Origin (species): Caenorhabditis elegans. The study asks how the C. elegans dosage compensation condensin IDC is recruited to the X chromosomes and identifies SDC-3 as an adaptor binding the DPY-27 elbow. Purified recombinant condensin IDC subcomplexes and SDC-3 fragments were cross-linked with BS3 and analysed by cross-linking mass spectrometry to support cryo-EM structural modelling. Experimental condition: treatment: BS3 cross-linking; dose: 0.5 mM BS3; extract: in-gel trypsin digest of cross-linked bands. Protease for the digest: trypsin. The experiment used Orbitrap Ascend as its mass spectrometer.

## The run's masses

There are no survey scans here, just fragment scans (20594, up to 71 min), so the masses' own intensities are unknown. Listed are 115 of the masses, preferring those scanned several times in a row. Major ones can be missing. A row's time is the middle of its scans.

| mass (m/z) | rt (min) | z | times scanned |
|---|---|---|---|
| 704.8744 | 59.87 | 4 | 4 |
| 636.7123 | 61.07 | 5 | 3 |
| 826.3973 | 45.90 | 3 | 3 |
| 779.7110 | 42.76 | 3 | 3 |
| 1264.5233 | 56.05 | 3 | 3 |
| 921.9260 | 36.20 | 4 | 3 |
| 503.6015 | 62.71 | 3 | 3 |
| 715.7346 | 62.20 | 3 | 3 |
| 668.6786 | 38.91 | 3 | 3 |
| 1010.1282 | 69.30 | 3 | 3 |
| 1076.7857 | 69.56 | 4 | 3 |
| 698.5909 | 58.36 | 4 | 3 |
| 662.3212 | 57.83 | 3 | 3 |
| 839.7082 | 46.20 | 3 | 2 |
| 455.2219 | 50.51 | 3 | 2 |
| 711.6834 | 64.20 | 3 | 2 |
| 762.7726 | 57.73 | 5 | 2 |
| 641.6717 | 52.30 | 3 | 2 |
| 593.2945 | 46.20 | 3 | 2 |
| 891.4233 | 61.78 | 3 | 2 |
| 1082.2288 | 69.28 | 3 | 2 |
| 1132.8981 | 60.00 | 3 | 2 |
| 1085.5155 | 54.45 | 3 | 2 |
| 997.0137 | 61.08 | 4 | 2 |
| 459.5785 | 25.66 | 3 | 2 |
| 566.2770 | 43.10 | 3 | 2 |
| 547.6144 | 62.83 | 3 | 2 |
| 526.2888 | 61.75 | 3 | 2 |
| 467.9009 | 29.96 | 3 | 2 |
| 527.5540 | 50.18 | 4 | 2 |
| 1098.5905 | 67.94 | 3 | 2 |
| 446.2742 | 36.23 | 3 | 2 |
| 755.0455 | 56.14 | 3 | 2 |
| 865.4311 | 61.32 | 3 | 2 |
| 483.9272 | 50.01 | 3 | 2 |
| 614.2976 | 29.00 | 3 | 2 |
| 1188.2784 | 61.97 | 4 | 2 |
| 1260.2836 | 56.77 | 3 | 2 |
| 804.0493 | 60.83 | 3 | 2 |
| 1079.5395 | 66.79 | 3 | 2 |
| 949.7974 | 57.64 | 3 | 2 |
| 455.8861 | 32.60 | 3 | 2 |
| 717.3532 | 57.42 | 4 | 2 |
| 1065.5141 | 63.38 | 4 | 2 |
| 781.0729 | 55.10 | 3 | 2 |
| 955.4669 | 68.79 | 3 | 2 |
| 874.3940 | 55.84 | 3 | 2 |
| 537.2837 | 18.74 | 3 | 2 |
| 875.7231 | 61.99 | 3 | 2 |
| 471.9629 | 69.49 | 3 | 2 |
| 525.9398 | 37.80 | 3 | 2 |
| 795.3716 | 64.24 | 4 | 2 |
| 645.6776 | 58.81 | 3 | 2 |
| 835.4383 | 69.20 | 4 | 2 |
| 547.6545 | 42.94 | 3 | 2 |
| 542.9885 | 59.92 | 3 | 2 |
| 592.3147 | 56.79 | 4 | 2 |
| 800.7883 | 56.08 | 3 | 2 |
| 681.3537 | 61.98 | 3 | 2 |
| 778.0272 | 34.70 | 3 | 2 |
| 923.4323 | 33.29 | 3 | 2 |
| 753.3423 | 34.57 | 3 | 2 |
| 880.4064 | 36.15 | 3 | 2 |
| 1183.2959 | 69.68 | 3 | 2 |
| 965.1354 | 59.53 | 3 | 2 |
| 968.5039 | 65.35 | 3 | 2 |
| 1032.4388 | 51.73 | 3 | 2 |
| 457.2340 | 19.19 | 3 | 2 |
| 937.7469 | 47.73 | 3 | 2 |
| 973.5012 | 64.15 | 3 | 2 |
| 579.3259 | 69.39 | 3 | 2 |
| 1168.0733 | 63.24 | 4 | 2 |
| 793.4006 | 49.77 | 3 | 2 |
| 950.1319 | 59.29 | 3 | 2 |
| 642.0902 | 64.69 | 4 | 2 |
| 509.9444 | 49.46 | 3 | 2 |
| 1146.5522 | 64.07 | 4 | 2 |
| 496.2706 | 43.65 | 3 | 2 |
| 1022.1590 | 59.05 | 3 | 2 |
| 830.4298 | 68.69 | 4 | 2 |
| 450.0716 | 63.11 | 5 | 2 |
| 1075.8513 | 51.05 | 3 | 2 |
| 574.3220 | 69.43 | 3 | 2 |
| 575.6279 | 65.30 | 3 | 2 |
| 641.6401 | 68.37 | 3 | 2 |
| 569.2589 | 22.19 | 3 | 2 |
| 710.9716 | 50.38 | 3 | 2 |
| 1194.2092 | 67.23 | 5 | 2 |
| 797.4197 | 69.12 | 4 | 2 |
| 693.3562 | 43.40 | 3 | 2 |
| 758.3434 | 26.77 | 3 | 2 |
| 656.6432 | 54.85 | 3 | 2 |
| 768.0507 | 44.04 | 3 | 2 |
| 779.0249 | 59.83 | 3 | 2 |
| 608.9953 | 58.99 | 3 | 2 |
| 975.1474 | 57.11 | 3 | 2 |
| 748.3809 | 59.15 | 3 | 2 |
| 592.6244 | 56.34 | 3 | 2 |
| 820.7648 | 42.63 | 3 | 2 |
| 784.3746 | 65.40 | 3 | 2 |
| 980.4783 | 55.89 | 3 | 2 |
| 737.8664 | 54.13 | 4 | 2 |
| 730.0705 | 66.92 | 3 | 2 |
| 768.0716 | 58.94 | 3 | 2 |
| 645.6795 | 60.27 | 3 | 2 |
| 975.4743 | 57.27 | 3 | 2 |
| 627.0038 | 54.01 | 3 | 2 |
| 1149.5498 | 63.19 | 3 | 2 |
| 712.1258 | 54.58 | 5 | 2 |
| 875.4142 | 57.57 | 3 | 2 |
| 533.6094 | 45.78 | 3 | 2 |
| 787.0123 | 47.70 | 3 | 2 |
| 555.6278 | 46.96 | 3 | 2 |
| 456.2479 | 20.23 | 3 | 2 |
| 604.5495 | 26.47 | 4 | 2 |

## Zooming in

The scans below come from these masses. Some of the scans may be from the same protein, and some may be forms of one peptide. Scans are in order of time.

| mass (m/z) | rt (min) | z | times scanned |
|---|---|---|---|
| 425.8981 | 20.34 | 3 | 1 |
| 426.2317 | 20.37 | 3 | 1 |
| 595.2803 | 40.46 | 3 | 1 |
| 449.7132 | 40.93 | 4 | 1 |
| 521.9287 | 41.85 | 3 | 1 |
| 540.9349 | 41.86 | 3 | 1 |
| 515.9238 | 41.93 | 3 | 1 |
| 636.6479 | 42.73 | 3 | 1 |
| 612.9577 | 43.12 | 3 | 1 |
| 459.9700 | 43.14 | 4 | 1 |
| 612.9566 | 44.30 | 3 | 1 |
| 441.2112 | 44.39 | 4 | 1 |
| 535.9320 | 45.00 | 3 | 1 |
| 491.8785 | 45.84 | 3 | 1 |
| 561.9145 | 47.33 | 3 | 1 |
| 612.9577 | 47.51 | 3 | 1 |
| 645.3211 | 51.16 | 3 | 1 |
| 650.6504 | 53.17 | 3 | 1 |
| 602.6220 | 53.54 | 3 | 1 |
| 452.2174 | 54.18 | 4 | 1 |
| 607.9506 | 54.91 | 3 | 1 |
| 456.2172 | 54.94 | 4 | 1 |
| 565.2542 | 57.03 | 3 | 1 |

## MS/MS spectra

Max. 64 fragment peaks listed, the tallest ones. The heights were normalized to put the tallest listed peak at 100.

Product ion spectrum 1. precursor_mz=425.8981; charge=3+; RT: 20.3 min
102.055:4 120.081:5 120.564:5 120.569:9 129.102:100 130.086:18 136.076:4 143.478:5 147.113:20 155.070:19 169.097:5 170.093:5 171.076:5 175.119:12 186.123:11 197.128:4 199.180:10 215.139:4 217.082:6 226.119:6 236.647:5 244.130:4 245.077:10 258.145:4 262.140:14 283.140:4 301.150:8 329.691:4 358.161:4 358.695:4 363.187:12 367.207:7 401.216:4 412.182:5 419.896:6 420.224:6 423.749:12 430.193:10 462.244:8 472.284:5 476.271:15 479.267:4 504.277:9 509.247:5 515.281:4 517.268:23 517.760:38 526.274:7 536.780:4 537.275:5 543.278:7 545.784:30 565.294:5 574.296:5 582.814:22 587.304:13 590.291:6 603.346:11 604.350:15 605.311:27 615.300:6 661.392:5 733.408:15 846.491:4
Candidate: GKDEIKELTDK (99%)
Fragment ions: 147.113 is y1; 262.140 is y2; 363.187 is y3; 476.271 is y4; 605.311 is y5; 733.408 is y6; 367.207 is y6++; 846.491 is y7; 423.749 is y7++; 545.784 is y9++; 186.123 is b2; 301.150 is b3; 430.193 is b4; 543.278 is b5; 565.294 is b10++; 129.102 is y1-H2O; 130.086 is y1-NH3; 244.130 is y2-H2O; 587.304 is y5-H2O; 358.695 is y6-NH3++; 479.267 is y8-H2O++; 536.780 is y9-H2O++; 537.275 is y9-NH3++; 169.097 is b2-NH3; 283.140 is b3-H2O; 412.182 is b4-H2O; 515.281 is a5; 419.896 is prec-H2O+++; 420.224 is prec-NH3+++; 197.128 is int. LT-H2O; 215.139 is int. LT; 217.082 is int. TD; 245.077 is int. DE; 258.145 is int. KE; 358.161 is int. DEI; 102.055 is immonium E

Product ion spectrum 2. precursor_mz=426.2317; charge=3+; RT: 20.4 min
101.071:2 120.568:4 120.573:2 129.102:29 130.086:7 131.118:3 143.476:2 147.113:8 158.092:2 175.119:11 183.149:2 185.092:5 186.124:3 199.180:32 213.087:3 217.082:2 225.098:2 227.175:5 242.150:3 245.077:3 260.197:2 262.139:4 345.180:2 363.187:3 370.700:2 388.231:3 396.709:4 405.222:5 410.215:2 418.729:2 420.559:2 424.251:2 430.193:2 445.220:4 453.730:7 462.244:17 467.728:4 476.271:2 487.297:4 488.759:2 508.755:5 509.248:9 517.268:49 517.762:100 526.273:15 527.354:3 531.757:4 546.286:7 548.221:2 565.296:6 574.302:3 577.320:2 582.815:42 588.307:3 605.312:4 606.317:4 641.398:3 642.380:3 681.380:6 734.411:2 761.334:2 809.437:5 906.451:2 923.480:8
Candidate: GKDEIKELTDK as its M+1 isotope (90%)
Fragment ions: 147.113 is y1; 262.139 is y2; 363.187 is y3; 476.271 is y4; 605.312 is y5; 186.124 is b2; 430.193 is b4; 565.296 is b10++; 129.102 is y1-H2O; 130.086 is y1-NH3; 345.180 is y3-H2O; 606.317 is y5 iso1

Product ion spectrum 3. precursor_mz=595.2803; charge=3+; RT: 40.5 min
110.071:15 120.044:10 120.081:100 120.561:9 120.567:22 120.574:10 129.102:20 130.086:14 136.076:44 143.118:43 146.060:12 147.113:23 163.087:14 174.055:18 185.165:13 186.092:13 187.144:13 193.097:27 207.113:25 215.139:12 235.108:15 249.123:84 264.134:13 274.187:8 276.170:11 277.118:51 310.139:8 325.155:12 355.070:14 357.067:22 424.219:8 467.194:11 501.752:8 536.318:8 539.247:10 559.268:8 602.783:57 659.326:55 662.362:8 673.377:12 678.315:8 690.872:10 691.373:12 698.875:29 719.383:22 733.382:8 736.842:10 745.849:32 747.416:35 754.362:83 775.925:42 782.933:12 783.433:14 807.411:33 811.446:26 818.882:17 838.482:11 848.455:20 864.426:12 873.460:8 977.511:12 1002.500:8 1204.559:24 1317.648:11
Candidate: FEW[Trp->Kynurenin]LSDEEAHFNKK (90%)
Fragment ions: 147.113 is y1; 536.318 is y4; 673.377 is y5; 873.460 is y7; 1002.500 is y8; 501.752 is y8++; 559.268 is y9++; 1204.559 is y10; 602.783 is y10++; 1317.648 is y11; 659.326 is y11++; 754.362 is y12++; 818.882 is y13++; 277.118 is b2; 467.194 is b3; 129.102 is y1-H2O; 130.086 is y1-NH3; 745.849 is y12-NH3++; 249.123 is a2; 110.071 is immonium H; 120.081 is immonium F

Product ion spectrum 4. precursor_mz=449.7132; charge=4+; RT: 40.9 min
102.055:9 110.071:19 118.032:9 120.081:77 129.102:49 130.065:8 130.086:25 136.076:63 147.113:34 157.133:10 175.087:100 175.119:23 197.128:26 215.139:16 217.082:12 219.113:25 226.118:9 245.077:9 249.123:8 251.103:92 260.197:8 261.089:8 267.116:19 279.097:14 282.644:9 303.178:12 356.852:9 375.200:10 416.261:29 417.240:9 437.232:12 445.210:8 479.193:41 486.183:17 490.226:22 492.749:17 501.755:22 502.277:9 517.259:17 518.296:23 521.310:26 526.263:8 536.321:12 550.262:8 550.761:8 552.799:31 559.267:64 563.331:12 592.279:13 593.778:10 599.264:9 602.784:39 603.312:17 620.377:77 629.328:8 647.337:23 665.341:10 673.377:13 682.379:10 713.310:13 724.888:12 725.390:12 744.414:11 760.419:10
Relative to scan 3, this peptide measures about 12.00 Da heavier. The peaks in common include scan 3's y1, y4, y5, y8++, y9++ and y10++. Moved by the same mass: that scan's b3 to 479.193.
Candidate: FEW[Oxidation]LSDEEAHFNKK (70%)
Fragment ions: 147.113 is y1; 536.321 is y4; 673.377 is y5; 744.414 is y6; 437.232 is y7++; 501.755 is y8++; 559.267 is y9++; 602.784 is y10++; 550.262 is y13+++; 479.193 is b3; 592.279 is b4; 129.102 is y1-H2O; 130.086 is y1-NH3; 492.749 is y8-H2O++; 550.761 is y9-NH3++; 593.778 is y10-H2O++; 249.123 is a2; 445.210 is prec-H2O++++; 102.055 is immonium E; 110.071 is immonium H; 120.081 is immonium F

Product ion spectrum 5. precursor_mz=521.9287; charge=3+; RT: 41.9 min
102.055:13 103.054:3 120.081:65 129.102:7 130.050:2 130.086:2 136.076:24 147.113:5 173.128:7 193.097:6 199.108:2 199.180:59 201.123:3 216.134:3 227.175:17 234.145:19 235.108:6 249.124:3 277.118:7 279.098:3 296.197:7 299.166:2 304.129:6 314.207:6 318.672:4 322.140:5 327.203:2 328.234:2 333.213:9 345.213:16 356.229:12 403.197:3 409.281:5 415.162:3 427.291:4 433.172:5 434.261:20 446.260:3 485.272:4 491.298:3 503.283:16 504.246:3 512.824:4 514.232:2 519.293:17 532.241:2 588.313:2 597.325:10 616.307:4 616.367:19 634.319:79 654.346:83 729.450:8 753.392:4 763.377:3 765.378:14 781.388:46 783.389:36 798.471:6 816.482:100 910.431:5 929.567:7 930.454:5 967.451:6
Candidate: KGGLYDFEGYTVSK (99%)
Fragment ions: 147.113 is y1; 234.145 is y2; 333.213 is y3; 434.261 is y4; 597.325 is y5; 299.166 is y5++; 654.346 is y6; 783.389 is y7; 930.454 is y8; 356.229 is b4; 519.293 is b5; 634.319 is b6; 781.388 is b7; 910.431 is b8; 967.451 is b9; 129.102 is y1-H2O; 130.086 is y1-NH3; 216.134 is y2-H2O; 318.672 is y6-H2O++; 765.378 is y7-H2O; 616.307 is b6-H2O; 763.377 is b7-H2O; 328.234 is a4; 491.298 is a5; 753.392 is a7; 173.128 is int. TV-CO; 201.123 is int. TV; 249.124 is int. FE-CO; 277.118 is int. FE; 279.098 is int. YD; 304.129 is int. GYT-H2O; 322.140 is int. GYT; 102.055 is immonium E; 120.081 is immonium F; 136.076 is immonium Y

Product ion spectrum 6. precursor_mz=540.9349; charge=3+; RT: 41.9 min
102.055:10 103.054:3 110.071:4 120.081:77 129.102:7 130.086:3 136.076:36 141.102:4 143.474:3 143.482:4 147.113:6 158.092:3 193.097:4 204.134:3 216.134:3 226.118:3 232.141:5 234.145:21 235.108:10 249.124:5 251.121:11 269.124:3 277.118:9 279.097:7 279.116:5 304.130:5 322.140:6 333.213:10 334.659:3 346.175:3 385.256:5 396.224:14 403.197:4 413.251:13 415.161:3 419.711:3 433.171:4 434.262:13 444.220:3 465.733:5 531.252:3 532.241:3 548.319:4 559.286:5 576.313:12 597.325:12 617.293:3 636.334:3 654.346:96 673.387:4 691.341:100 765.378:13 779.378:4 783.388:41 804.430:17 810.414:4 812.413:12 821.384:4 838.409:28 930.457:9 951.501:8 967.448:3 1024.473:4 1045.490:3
Candidate: [Carbamidomethyl]-KGGLYDFEGYTVSK (40%) or K[Carbamidomethyl]GGLYDFEGYTVSK (30%)
Fragment ions, taking the likeliest candidate: 147.113 is y1; 234.145 is y2; 333.213 is y3; 434.262 is y4; 597.325 is y5; 654.346 is y6; 783.388 is y7; 930.457 is y8; 465.733 is y8++; 1045.490 is y9; 413.251 is b4; 576.313 is b5; 691.341 is b6; 346.175 is b6++; 838.409 is b7; 419.711 is b7++; 967.448 is b8; 1024.473 is b9; 129.102 is y1-H2O; 130.086 is y1-NH3; 216.134 is y2-H2O; 636.334 is y6-H2O; 765.378 is y7-H2O; 226.118 is b2-NH3; 396.224 is b4-NH3; 559.286 is b5-NH3; 821.384 is b7-NH3; 385.256 is a4; 548.319 is a5; 810.414 is a7; 249.124 is int. FE-CO; 277.118 is int. FE; 279.097 is int. YD; 304.130 is int. GYT-H2O; 322.140 is int. GYT; 102.055 is immonium E; 120.081 is immonium F; 136.076 is immonium Y

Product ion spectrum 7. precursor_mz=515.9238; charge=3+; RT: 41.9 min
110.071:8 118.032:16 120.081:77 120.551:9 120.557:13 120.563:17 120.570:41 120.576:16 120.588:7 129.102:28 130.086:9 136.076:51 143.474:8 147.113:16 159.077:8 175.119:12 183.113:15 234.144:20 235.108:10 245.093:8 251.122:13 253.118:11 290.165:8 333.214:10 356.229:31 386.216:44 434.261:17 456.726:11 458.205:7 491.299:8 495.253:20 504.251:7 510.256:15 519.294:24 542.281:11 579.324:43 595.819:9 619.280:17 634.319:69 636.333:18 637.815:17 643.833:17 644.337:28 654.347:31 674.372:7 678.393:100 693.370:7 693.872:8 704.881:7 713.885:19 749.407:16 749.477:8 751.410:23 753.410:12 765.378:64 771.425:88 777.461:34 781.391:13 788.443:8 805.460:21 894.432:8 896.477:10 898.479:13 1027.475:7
Candidate: not identified

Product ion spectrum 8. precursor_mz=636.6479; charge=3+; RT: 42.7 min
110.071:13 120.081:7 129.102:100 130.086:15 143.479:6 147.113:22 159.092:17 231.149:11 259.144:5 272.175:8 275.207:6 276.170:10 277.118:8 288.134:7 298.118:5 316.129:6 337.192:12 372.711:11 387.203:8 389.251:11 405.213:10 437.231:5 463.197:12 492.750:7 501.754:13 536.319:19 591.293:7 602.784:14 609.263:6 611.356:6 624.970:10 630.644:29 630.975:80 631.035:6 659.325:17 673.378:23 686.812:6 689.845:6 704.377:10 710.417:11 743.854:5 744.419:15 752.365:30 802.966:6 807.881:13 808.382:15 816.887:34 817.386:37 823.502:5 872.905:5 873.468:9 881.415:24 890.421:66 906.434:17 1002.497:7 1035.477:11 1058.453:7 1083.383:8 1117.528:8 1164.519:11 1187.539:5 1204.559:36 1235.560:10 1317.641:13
Relative to scan 3, this peptide measures about 124.10 Da heavier. Recurring here: scan 3's y4, y5, y8, y8++, y10, y10++, y11 and y11++. Moved by the same mass: that scan's b3 to 591.293 (b4 here).
Candidate: KFEWLSDEEAHFNKK (99%)
Fragment ions: 147.113 is y1; 275.207 is y2; 389.251 is y3; 536.319 is y4; 673.378 is y5; 337.192 is y5++; 744.419 is y6; 372.711 is y6++; 437.231 is y7++; 1002.497 is y8; 501.754 is y8++; 1117.528 is y9; 1204.559 is y10; 602.784 is y10++; 1317.641 is y11; 659.325 is y11++; 752.365 is y12++; 816.887 is y13++; 890.421 is y14++; 276.170 is b2; 405.213 is b3; 591.293 is b4; 704.377 is b5; 906.434 is b7; 1035.477 is b8; 1164.519 is b9; 1235.560 is b10; 686.812 is b11++; 881.415 is b14++; 129.102 is y1-H2O; 130.086 is y1-NH3; 492.750 is y8-H2O++; 1187.539 is y10-NH3; 743.854 is y12-NH3++; 807.881 is y13-H2O++; 259.144 is b2-NH3; 387.203 is b3-H2O; 872.905 is b14-NH3++; 630.644 is prec-H2O+++; 630.975 is prec-NH3+++; 277.118 is int. FE; 288.134 is int. EW-CO; 298.118 is int. EW-H2O; 316.129 is int. EW; 463.197 is int. FEW; 110.071 is immonium H; 120.081 is immonium F; 159.092 is immonium W; 808.382 is y13-H2O++ iso1; 817.386 is y13++ iso1

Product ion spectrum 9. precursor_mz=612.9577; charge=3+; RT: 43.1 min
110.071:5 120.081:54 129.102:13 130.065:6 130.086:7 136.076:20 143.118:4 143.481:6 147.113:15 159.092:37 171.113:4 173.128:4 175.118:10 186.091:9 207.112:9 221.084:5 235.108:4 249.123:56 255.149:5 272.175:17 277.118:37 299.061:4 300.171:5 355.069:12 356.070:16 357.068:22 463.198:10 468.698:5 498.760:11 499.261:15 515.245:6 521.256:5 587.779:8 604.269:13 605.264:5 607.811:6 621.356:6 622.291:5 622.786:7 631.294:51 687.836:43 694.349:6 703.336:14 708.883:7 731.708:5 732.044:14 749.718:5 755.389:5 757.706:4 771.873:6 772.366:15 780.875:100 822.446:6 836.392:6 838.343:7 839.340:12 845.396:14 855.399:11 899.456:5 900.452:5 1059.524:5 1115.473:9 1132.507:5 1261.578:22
Candidate: FEWLSDEEAH[Carbamidomethyl]FNKK (30%) or FEWLSDEEAHFNK[Carbamidomethyl]K (25%) or FEWLSDEE[Carbamidomethyl]AHFNKK (10%) or FEWLSDE[Carbamidomethyl]EAHFNKK (5%)
Fragment ions, taking the likeliest candidate: 147.113 is y1; 1059.524 is y8; 587.779 is y9++; 1261.578 is y10; 631.294 is y10++; 687.836 is y11++; 780.875 is y12++; 845.396 is y13++; 277.118 is b2; 463.198 is b3; 129.102 is y1-H2O; 130.086 is y1-NH3; 521.256 is y8-H2O++; 622.291 is y10-H2O++; 622.786 is y10-NH3++; 771.873 is y12-H2O++; 772.366 is y12-NH3++; 836.392 is y13-H2O++; 249.123 is a2; 272.175 is int. WL-CO; 300.171 is int. WL; 110.071 is immonium H; 120.081 is immonium F; 159.092 is immonium W

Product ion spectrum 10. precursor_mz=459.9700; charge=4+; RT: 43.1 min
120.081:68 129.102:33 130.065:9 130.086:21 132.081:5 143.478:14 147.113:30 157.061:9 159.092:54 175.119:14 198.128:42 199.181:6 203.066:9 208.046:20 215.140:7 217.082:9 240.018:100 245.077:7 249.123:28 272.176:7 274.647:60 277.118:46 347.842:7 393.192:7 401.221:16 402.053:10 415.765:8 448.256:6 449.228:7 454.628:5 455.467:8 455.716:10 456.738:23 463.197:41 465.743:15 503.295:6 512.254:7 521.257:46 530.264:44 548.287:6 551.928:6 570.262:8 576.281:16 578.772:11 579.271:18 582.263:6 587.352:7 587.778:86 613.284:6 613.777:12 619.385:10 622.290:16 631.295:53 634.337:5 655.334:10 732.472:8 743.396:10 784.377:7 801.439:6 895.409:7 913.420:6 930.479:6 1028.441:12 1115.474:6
Candidate: FEWLSDEEAH[Carbamidomethyl]FNKK (35%) or FEWLSDEEAHFNK[Carbamidomethyl]K (35%)
Fragment ions, taking the likeliest candidate: 147.113 is y1; 801.439 is y6; 401.221 is y6++; 930.479 is y7; 465.743 is y7++; 530.264 is y8++; 587.778 is y9++; 631.295 is y10++; 277.118 is b2; 463.197 is b3; 576.281 is b4; 129.102 is y1-H2O; 130.086 is y1-NH3; 456.738 is y7-H2O++; 521.257 is y8-H2O++; 578.772 is y9-H2O++; 622.290 is y10-H2O++; 249.123 is a2; 548.287 is a4; 455.467 is prec-H2O++++; 455.716 is prec-NH3++++; 203.066 is int. SD; 217.082 is int. DE-CO; 245.077 is int. DE; 120.081 is immonium F; 159.092 is immonium W

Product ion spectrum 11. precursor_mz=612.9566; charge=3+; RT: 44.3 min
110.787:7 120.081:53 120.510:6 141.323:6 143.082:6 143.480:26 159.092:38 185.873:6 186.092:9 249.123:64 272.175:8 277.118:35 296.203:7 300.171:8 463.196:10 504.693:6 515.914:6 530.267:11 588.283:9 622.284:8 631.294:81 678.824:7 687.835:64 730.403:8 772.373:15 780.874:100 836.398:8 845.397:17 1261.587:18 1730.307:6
Candidate: FEWLSDEEAH[Carbamidomethyl]FNKK (15%) or FEWLSDEEAHFNK[Carbamidomethyl]K (15%)
Fragment ions, taking the likeliest candidate: 730.403 is y5; 530.267 is y8++; 1261.587 is y10; 631.294 is y10++; 687.835 is y11++; 780.874 is y12++; 845.397 is y13++; 277.118 is b2; 463.196 is b3; 622.284 is y10-H2O++; 678.824 is y11-H2O++; 772.373 is y12-NH3++; 836.398 is y13-H2O++; 249.123 is a2; 272.175 is int. WL-CO; 300.171 is int. WL; 120.081 is immonium F; 159.092 is immonium W

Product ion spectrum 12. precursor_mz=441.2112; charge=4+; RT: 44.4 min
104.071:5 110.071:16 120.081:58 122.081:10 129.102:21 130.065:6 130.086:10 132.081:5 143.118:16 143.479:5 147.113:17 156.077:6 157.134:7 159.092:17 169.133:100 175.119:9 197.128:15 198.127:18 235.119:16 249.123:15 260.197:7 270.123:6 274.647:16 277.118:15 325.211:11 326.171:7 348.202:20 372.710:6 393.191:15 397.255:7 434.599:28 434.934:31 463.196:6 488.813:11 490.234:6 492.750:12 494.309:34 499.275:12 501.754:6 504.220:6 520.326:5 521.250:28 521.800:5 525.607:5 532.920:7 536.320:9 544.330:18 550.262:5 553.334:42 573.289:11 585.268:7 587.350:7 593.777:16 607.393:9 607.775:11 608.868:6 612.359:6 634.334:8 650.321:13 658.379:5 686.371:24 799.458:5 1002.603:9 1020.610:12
Candidate: FEWLSD[Dehydrated]EEAHFNKK (35%) or FEWLSDE[Dehydrated]EAHFNKK (25%) or FEWLSDEE[Dehydrated]AHFNKK (25%)
Fragment ions, taking the likeliest candidate: 147.113 is y1; 536.320 is y4; 372.710 is y6++; 501.754 is y8++; 550.262 is y9++; 593.777 is y10++; 650.321 is y11++; 277.118 is b2; 463.196 is b3; 129.102 is y1-H2O; 130.086 is y1-NH3; 492.750 is y8-H2O++; 585.268 is y10-NH3++; 249.123 is a2; 110.071 is immonium H; 120.081 is immonium F; 159.092 is immonium W

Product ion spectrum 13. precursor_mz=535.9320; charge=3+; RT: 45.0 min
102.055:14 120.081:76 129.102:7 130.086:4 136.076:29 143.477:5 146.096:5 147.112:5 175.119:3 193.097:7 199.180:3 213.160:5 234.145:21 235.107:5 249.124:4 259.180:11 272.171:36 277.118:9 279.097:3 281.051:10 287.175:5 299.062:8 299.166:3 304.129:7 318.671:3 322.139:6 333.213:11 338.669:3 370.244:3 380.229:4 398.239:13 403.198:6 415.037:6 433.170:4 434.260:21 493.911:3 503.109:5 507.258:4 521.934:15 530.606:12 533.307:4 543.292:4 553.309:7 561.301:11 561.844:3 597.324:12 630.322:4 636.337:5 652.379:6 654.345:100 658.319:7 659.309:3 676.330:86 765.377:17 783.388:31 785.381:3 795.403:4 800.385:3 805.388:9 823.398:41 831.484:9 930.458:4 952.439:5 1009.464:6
Against scan 5, the neutral mass is about 42.01 Da heavier. The peaks in common include that scan's y2, y3, y4, y5, y5++, y6, y7 and y8. Shifted by that mass: that scan's b4 to 398.239, b5 to 561.301, b6 to 676.330, b7 to 823.398, b8 to 952.439.
Candidate: [Acetyl]-KGGLYDFEGYTVSK (70%)
Fragment ions: 147.112 is y1; 234.145 is y2; 333.213 is y3; 434.260 is y4; 597.324 is y5; 299.166 is y5++; 654.345 is y6; 783.388 is y7; 930.458 is y8; 398.239 is b4; 561.301 is b5; 676.330 is b6; 338.669 is b6++; 823.398 is b7; 952.439 is b8; 1009.464 is b9; 129.102 is y1-H2O; 130.086 is y1-NH3; 636.337 is y6-H2O; 318.671 is y6-H2O++; 765.377 is y7-H2O; 380.229 is b4-H2O; 543.292 is b5-H2O; 658.319 is b6-H2O; 659.309 is b6-NH3; 805.388 is b7-H2O; 403.198 is b7-H2O++; 370.244 is a4; 533.307 is a5; 795.403 is a7; 249.124 is int. FE-CO; 277.118 is int. FE; 279.097 is int. YD; 304.129 is int. GYT-H2O; 322.139 is int. GYT; 102.055 is immonium E; 120.081 is immonium F; 136.076 is immonium Y

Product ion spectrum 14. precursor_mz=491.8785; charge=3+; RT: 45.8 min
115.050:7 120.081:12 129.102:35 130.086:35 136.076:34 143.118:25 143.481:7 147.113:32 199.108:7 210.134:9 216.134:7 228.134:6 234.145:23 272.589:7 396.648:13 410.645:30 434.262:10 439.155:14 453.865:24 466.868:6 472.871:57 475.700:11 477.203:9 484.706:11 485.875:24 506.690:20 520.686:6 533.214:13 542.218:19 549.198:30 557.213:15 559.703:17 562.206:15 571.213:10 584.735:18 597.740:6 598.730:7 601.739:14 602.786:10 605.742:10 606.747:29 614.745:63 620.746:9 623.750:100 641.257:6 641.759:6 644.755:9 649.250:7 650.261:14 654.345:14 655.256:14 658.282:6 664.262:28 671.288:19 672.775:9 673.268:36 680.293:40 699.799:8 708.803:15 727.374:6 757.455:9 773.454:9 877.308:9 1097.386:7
Against scan 5, this peptide measures about 90.15 Da lighter. Shared peaks include that scan's y1, y2, y4 and y6. Moved by the same mass: scan 5's b9 to 877.308 (b8 here).
Candidate: GGLYDFEGYTVSK with a calcium ion in place of two protons (+37.947 Da) (unlocalised) (90%)
Fragment ions: 147.113 is y1; 234.145 is y2; 434.262 is y4; 654.345 is y6; 542.218 is y9++; 623.750 is y10++; 680.293 is y11++; 453.865 is y11+++; 708.803 is y12++; 472.871 is y12+++; 115.050 is b2; 228.134 is b3; 877.308 is b8; 129.102 is y1-H2O; 130.086 is y1-NH3; 216.134 is y2-H2O; 533.214 is y9-H2O++; 614.745 is y10-H2O++; 671.288 is y11-H2O++; 699.799 is y12-H2O++; 485.875 is prec-H2O+++; 120.081 is immonium F; 136.076 is immonium Y

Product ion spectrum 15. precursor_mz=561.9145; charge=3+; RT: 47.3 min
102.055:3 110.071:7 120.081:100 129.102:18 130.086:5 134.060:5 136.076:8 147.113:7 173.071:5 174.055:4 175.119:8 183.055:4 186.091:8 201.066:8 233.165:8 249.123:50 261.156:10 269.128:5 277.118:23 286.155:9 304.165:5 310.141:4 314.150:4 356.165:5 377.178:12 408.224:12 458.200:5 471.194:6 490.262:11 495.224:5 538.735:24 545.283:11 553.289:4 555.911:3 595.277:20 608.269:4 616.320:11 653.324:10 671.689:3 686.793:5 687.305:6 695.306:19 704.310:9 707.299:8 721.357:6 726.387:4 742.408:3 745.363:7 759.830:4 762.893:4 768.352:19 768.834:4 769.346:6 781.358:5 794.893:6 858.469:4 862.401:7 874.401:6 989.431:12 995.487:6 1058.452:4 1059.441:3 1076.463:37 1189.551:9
Compared with scan 3, the neutral mass is about 100.10 Da lighter. The peaks in common include that scan's b2 and y1. Shifted by that mass, divided by the ion's charge: scan 3's y12++ to 704.310 (y11++ here), y13++ to 768.834 (y12++ here).
Candidate: FEW[Dioxidation]LSDEEAHFNK (90%)
Fragment ions: 147.113 is y1; 261.156 is y2; 408.224 is y3; 545.283 is y4; 616.320 is y5; 745.363 is y6; 874.401 is y7; 989.431 is y8; 495.224 is y8++; 1076.463 is y9; 538.735 is y9++; 1189.551 is y10; 595.277 is y10++; 704.310 is y11++; 768.834 is y12++; 277.118 is b2; 608.269 is b4; 695.306 is b5; 129.102 is y1-H2O; 130.086 is y1-NH3; 1058.452 is y9-H2O; 1059.441 is y9-NH3; 759.830 is y12-H2O++; 249.123 is a2; 555.911 is prec-H2O+++; 102.055 is immonium E; 110.071 is immonium H; 120.081 is immonium F

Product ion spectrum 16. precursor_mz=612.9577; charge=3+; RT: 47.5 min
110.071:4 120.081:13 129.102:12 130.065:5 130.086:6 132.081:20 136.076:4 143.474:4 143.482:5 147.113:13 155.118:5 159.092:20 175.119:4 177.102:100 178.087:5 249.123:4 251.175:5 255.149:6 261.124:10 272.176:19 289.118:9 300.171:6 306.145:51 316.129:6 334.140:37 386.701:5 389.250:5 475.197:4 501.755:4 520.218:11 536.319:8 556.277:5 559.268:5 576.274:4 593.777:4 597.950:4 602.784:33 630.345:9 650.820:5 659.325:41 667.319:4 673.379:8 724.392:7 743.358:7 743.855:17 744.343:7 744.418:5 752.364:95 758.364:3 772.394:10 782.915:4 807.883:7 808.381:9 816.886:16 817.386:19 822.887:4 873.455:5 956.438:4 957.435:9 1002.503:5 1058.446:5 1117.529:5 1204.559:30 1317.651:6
Compared with scan 3, this peptide measures about 53.03 Da heavier. Shared peaks include scan 3's y7, y8, y8++, y9++, y10, y10++, y11 and y11++. Moved by the same mass: that scan's b3 to 520.218.
Candidate: [Carbamidomethyl]-FEWLSDEEAHFNKK (65%) or FE[Carbamidomethyl]WLSDEEAHFNKK (10%)
Fragment ions, taking the likeliest candidate: 147.113 is y1; 389.250 is y3; 536.319 is y4; 673.379 is y5; 744.418 is y6; 873.455 is y7; 1002.503 is y8; 501.755 is y8++; 1117.529 is y9; 559.268 is y9++; 1204.559 is y10; 602.784 is y10++; 1317.651 is y11; 659.325 is y11++; 752.364 is y12++; 816.886 is y13++; 334.140 is b2; 520.218 is b3; 129.102 is y1-H2O; 130.086 is y1-NH3; 593.777 is y10-H2O++; 743.358 is y12-H2O++; 743.855 is y12-NH3++; 807.883 is y13-H2O++; 808.381 is y13-NH3++; 316.129 is b2-H2O; 177.102 is a1; 306.145 is a2; 272.176 is int. WL-CO; 300.171 is int. WL; 110.071 is immonium H; 120.081 is immonium F; 159.092 is immonium W; 817.386 is y13++ iso1

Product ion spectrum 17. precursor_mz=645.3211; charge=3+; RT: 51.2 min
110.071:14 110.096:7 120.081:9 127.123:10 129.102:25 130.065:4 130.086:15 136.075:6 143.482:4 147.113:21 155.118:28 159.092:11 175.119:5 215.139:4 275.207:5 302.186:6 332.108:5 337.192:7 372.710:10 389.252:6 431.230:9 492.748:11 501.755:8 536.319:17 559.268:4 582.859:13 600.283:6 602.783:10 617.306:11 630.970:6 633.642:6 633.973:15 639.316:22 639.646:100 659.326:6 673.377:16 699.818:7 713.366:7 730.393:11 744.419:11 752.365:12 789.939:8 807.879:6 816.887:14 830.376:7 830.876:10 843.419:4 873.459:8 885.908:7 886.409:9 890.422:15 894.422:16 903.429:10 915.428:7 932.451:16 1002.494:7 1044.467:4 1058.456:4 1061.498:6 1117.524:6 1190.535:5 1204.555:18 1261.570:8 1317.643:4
Compared with scan 8, the neutral mass is about 26.02 Da heavier. Recurring here: scan 8's y9, y10, y10++, y11, y11++, y12++, y13++ and y14++. Moved by the same mass: scan 8's b2 to 302.186, b3 to 431.230, b4 to 617.306, b5 to 730.393, b7 to 932.451.
Candidate: [Delta:H(2)C(2)]-KFEWLSDEEAHFNKK (90%)
Fragment ions: 147.113 is y1; 275.207 is y2; 389.252 is y3; 536.319 is y4; 673.377 is y5; 337.192 is y5++; 744.419 is y6; 372.710 is y6++; 873.459 is y7; 1002.494 is y8; 501.755 is y8++; 1117.524 is y9; 559.268 is y9++; 1204.555 is y10; 602.783 is y10++; 1317.643 is y11; 659.326 is y11++; 752.365 is y12++; 816.887 is y13++; 890.422 is y14++; 155.118 is b1; 302.186 is b2; 431.230 is b3; 617.306 is b4; 730.393 is b5; 932.451 is b7; 1061.498 is b8; 1190.535 is b9; 1261.570 is b10; 699.818 is b11++; 830.376 is b13++; 894.422 is b14++; 129.102 is y1-H2O; 130.086 is y1-NH3; 492.748 is y8-H2O++; 807.879 is y13-H2O++; 600.283 is b4-NH3; 713.366 is b5-NH3; 915.428 is b7-NH3; 1044.467 is b8-NH3; 885.908 is b14-NH3++; 127.123 is a1; 639.316 is prec-H2O+++; 639.646 is prec-NH3+++; 332.108 is int. SDE; 110.071 is immonium H; 120.081 is immonium F; 159.092 is immonium W; 830.876 is b13++ iso1; 886.409 is b14-NH3++ iso1

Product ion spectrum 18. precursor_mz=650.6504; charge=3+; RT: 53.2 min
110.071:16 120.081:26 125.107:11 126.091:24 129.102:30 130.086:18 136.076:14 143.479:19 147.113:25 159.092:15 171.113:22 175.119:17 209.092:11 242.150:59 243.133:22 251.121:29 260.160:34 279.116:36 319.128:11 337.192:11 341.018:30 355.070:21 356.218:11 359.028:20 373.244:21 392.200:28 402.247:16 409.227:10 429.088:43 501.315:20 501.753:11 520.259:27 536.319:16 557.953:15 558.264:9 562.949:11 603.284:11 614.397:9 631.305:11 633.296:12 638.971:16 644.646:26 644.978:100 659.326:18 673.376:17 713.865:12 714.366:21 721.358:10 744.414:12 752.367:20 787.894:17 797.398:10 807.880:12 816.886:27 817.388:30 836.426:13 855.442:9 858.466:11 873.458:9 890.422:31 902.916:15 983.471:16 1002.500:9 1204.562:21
Compared with scan 8, the neutral mass is about 42.01 Da heavier. Recurring here: that scan's y6, y8, y8++, y10, y11++, y12++, y13++ and y14++.
Candidate: [Acetyl]-KFEWLSDEEAHFNKK (65%) or K[Acetyl]FEWLSDEEAHFNKK (25%)
Fragment ions, taking the likeliest candidate: 147.113 is y1; 536.319 is y4; 673.376 is y5; 337.192 is y5++; 744.414 is y6; 873.458 is y7; 1002.500 is y8; 501.753 is y8++; 1204.562 is y10; 659.326 is y11++; 752.367 is y12++; 816.886 is y13++; 890.422 is y14++; 171.113 is b1; 129.102 is y1-H2O; 130.086 is y1-NH3; 855.442 is y7-H2O; 807.880 is y13-H2O++; 644.646 is prec-H2O+++; 644.978 is prec-NH3+++; 110.071 is immonium H; 120.081 is immonium F; 159.092 is immonium W; 817.388 is y13++ iso1

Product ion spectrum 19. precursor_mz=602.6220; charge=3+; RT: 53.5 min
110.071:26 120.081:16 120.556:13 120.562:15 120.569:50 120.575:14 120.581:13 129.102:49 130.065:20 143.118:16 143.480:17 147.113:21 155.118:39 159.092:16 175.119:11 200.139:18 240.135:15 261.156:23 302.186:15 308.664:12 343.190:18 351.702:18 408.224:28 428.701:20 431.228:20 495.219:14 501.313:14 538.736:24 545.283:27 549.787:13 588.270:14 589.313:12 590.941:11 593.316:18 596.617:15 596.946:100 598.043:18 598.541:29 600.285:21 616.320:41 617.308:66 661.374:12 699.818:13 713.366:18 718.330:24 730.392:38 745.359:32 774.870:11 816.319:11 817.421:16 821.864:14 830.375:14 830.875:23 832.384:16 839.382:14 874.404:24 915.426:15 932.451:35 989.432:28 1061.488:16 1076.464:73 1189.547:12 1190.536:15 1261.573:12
Compared with scan 17, this peptide measures about 128.10 Da lighter. Recurring here: that scan's b5, b7, b8, b9, b10, b11++, b13++ and y1. Shifted by that mass, divided by the ion's charge: scan 17's y3 to 261.156 (y2 here), y4 to 408.224 (y3 here), y5 to 545.283 (y4 here), y6 to 616.320 (y5 here), y6++ to 308.664 (y5++ here).
Candidate: [Delta:H(2)C(2)]-KFEWLSDEEAHFNK (65%)
Fragment ions: 147.113 is y1; 261.156 is y2; 408.224 is y3; 545.283 is y4; 616.320 is y5; 308.664 is y5++; 745.359 is y6; 874.404 is y7; 989.432 is y8; 495.219 is y8++; 1076.464 is y9; 538.736 is y9++; 1189.547 is y10; 155.118 is b1; 302.186 is b2; 431.228 is b3; 617.308 is b4; 730.392 is b5; 817.421 is b6; 932.451 is b7; 1061.488 is b8; 1190.536 is b9; 1261.573 is b10; 699.818 is b11++; 830.375 is b13++; 129.102 is y1-H2O; 428.701 is y7-H2O++; 600.285 is b4-NH3; 713.366 is b5-NH3; 915.426 is b7-NH3; 821.864 is b13-NH3++; 589.313 is a4; 596.617 is prec-H2O+++; 596.946 is prec-NH3+++; 110.071 is immonium H; 120.081 is immonium F; 159.092 is immonium W; 830.875 is b13++ iso1

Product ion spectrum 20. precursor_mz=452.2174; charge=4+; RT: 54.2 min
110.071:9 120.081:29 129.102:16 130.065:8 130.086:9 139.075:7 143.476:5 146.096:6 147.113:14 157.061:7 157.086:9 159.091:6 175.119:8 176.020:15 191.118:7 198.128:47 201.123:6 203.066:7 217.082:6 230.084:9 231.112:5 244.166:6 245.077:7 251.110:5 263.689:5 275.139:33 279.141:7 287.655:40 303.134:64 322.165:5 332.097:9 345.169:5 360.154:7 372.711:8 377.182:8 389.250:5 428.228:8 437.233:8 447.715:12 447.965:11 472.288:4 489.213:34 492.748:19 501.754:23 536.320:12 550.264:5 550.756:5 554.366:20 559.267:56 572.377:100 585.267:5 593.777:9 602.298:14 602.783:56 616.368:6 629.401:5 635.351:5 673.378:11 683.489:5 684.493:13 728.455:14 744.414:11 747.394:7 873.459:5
Compared with scan 17, this peptide measures about 128.10 Da lighter. Recurring here: scan 17's y4, y5, y6, y6++, y7, y8++, y9++ and y10++. Moved by the same mass: that scan's b3 to 303.134 (b2 here), b4 to 489.213 (b3 here), b5 to 602.298 (b4 here).
Candidate: [Delta:H(2)C(2)]-FEWLSDEEAHFNKK (85%)
Fragment ions: 147.113 is y1; 389.250 is y3; 536.320 is y4; 673.378 is y5; 744.414 is y6; 372.711 is y6++; 873.459 is y7; 437.233 is y7++; 501.754 is y8++; 559.267 is y9++; 602.783 is y10++; 303.134 is b2; 489.213 is b3; 602.298 is b4; 129.102 is y1-H2O; 130.086 is y1-NH3; 428.228 is y7-H2O++; 492.748 is y8-H2O++; 550.264 is y9-H2O++; 550.756 is y9-NH3++; 593.777 is y10-H2O++; 146.096 is a1; 275.139 is a2; 447.715 is prec-H2O++++; 447.965 is prec-NH3++++; 201.123 is int. LS; 203.066 is int. SD; 217.082 is int. DE-CO; 245.077 is int. DE; 110.071 is immonium H; 120.081 is immonium F; 159.091 is immonium W

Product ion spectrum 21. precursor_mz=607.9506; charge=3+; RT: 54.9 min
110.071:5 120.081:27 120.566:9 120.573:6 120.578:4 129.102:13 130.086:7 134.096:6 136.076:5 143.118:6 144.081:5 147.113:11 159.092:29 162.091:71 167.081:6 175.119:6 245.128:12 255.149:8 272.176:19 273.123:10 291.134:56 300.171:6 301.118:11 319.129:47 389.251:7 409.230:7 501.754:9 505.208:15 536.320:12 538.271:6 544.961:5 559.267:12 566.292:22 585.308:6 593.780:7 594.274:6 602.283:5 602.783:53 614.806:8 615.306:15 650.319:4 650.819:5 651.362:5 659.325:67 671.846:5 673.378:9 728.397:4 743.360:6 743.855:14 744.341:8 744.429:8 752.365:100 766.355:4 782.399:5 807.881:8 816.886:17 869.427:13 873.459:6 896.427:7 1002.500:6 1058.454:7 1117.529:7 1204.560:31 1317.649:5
Against scan 20, the neutral mass is about 15.99 Da heavier. The peaks in common include that scan's y1, y3, y4, y5, y7, y8++, y9++ and y10++. Moved by the same mass: scan 20's b2 to 319.129, b3 to 505.208.
Candidate: [Acetyl]-FEWLSDEEAHFNKK (75%)
Fragment ions: 147.113 is y1; 389.251 is y3; 536.320 is y4; 673.378 is y5; 873.459 is y7; 1002.500 is y8; 501.754 is y8++; 1117.529 is y9; 559.267 is y9++; 1204.560 is y10; 602.783 is y10++; 1317.649 is y11; 659.325 is y11++; 752.365 is y12++; 816.886 is y13++; 319.129 is b2; 505.208 is b3; 129.102 is y1-H2O; 130.086 is y1-NH3; 593.780 is y10-H2O++; 594.274 is y10-NH3++; 650.319 is y11-H2O++; 650.819 is y11-NH3++; 743.360 is y12-H2O++; 743.855 is y12-NH3++; 807.881 is y13-H2O++; 301.118 is b2-H2O; 162.091 is a1; 291.134 is a2; 602.283 is prec-NH3+++; 272.176 is int. WL-CO; 300.171 is int. WL; 110.071 is immonium H; 120.081 is immonium F; 159.092 is immonium W

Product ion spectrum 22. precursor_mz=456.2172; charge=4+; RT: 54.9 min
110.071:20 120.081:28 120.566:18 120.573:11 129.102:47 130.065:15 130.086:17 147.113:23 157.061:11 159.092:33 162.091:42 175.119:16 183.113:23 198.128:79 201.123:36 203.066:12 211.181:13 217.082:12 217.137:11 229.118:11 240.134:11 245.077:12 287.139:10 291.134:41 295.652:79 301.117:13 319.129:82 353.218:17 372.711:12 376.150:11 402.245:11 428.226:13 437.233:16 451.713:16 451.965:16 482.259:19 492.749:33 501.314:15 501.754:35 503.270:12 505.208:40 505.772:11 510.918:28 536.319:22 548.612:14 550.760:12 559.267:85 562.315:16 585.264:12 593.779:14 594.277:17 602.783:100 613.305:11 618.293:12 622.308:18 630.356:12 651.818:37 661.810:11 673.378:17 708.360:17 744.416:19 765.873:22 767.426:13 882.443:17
Relative to scan 20, the neutral mass is about 16.00 Da heavier. Recurring here: scan 20's y4, y5, y6, y6++, y7++, y8++, y9++ and y10++. Moved by the same mass: that scan's b2 to 319.129, b3 to 505.208, b4 to 618.293.
Candidate: [Acetyl]-FEWLSDEEAHFNKK (80%)
Fragment ions: 147.113 is y1; 536.319 is y4; 673.378 is y5; 744.416 is y6; 372.711 is y6++; 437.233 is y7++; 501.754 is y8++; 559.267 is y9++; 602.783 is y10++; 319.129 is b2; 505.208 is b3; 618.293 is b4; 129.102 is y1-H2O; 130.086 is y1-NH3; 428.226 is y7-H2O++; 492.749 is y8-H2O++; 593.779 is y10-H2O++; 301.117 is b2-H2O; 162.091 is a1; 291.134 is a2; 451.713 is prec-H2O++++; 183.113 is int. LS-H2O; 201.123 is int. LS; 203.066 is int. SD; 217.082 is int. DE-CO; 245.077 is int. DE; 110.071 is immonium H; 120.081 is immonium F; 159.092 is immonium W; 451.965 is prec-H2O++++ iso1; 594.277 is y10-H2O++ iso1

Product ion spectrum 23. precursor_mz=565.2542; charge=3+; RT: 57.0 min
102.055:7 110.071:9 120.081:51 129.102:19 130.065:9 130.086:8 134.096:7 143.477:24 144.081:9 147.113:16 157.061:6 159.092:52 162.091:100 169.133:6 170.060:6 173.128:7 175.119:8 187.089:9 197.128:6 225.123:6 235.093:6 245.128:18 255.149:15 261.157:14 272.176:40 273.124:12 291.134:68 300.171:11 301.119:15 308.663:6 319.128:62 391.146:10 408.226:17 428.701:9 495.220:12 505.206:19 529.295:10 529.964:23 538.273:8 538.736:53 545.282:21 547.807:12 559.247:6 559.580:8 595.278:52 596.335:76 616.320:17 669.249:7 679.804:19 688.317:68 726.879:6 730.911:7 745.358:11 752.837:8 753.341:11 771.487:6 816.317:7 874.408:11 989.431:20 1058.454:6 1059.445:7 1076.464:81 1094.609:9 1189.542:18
Against scan 15, the neutral mass is about 10.02 Da heavier. Recurring here: scan 15's y6, y7, y8, y8++, y9, y9++, y10 and y10++.
Candidate: [Acetyl]-FEWLSDEEAHFNK (75%)
Fragment ions: 147.113 is y1; 261.157 is y2; 408.226 is y3; 545.282 is y4; 616.320 is y5; 308.663 is y5++; 745.358 is y6; 874.408 is y7; 989.431 is y8; 495.220 is y8++; 1076.464 is y9; 538.736 is y9++; 1189.542 is y10; 595.278 is y10++; 688.317 is y11++; 752.837 is y12++; 319.128 is b2; 505.206 is b3; 129.102 is y1-H2O; 130.086 is y1-NH3; 428.701 is y7-H2O++; 1058.454 is y9-H2O; 1059.445 is y9-NH3; 679.804 is y11-NH3++; 301.119 is b2-H2O; 162.091 is a1; 291.134 is a2; 559.247 is prec-H2O+++; 559.580 is prec-NH3+++; 272.176 is int. WL-CO; 300.171 is int. WL; 102.055 is immonium E; 110.071 is immonium H; 120.081 is immonium F; 159.092 is immonium W; 753.341 is y12++ iso1

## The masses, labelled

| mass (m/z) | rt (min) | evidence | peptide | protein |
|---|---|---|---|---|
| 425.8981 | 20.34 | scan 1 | GKDEIKELTDK | mix-1 |
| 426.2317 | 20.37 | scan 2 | GKDEIKELTDK as its M+1 isotope | mix-1 |
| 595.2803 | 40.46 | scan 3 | FEW[Trp->Kynurenin]LSDEEAHFNKK | mix-1 |
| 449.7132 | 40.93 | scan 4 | FEW[Oxidation]LSDEEAHFNKK (uncertain) | mix-1, if the peptide is right |
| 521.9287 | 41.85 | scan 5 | KGGLYDFEGYTVSK | mix-1 |
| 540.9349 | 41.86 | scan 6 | [Carbamidomethyl]-KGGLYDFEGYTVSK (only a guess) | mix-1, if the peptide is right |
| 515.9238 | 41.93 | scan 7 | unknown | - |
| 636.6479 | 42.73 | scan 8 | KFEWLSDEEAHFNKK | mix-1 |
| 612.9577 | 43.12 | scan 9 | FEWLSDEEAH[Carbamidomethyl]FNKK (only a guess) | mix-1, if the peptide is right |
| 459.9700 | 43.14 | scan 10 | FEWLSDEEAH[Carbamidomethyl]FNKK (only a guess) | mix-1, if the peptide is right |
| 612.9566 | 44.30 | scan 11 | FEWLSDEEAH[Carbamidomethyl]FNKK (only a guess) | mix-1, if the peptide is right |
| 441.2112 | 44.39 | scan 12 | FEWLSD[Dehydrated]EEAHFNKK (site uncertain) | mix-1 |
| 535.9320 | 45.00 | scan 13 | [Acetyl]-KGGLYDFEGYTVSK (uncertain) | mix-1, if the peptide is right |
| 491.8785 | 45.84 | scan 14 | GGLYDFEGYTVSK with a calcium ion in place of two protons (+37.947 Da); the site is not settled | mix-1 |
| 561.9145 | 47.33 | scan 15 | FEW[Dioxidation]LSDEEAHFNK | mix-1 |
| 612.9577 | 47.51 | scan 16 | [Carbamidomethyl]-FEWLSDEEAHFNKK (uncertain) | mix-1, if the peptide is right |
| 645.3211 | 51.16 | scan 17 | [Delta:H(2)C(2)]-KFEWLSDEEAHFNKK | mix-1 |
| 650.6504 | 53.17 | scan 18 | [Acetyl]-KFEWLSDEEAHFNKK (site uncertain) | mix-1 |
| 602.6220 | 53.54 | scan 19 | [Delta:H(2)C(2)]-KFEWLSDEEAHFNK (uncertain) | mix-1, if the peptide is right |
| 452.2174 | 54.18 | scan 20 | [Delta:H(2)C(2)]-FEWLSDEEAHFNKK | mix-1 |
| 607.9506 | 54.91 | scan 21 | [Acetyl]-FEWLSDEEAHFNKK (uncertain) | mix-1, if the peptide is right |
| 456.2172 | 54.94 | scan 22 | [Acetyl]-FEWLSDEEAHFNKK (uncertain) | mix-1, if the peptide is right |
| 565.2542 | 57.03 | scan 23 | [Acetyl]-FEWLSDEEAHFNK (uncertain) | mix-1, if the peptide is right |

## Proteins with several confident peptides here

- Scans 1, 2, 3, 5, 8, 12, 14, 15, 17, 18 and 20: 6 peptides of Mitotic chromosome and X-chromosome-associated protein mix-1 (mix-1, Q09591). These scans cover residues 952-990 of its 1244 residues. Scans 4, 6, 9, 10, 11, 13, 16, 19, 21, 22 and 23 may belong here too.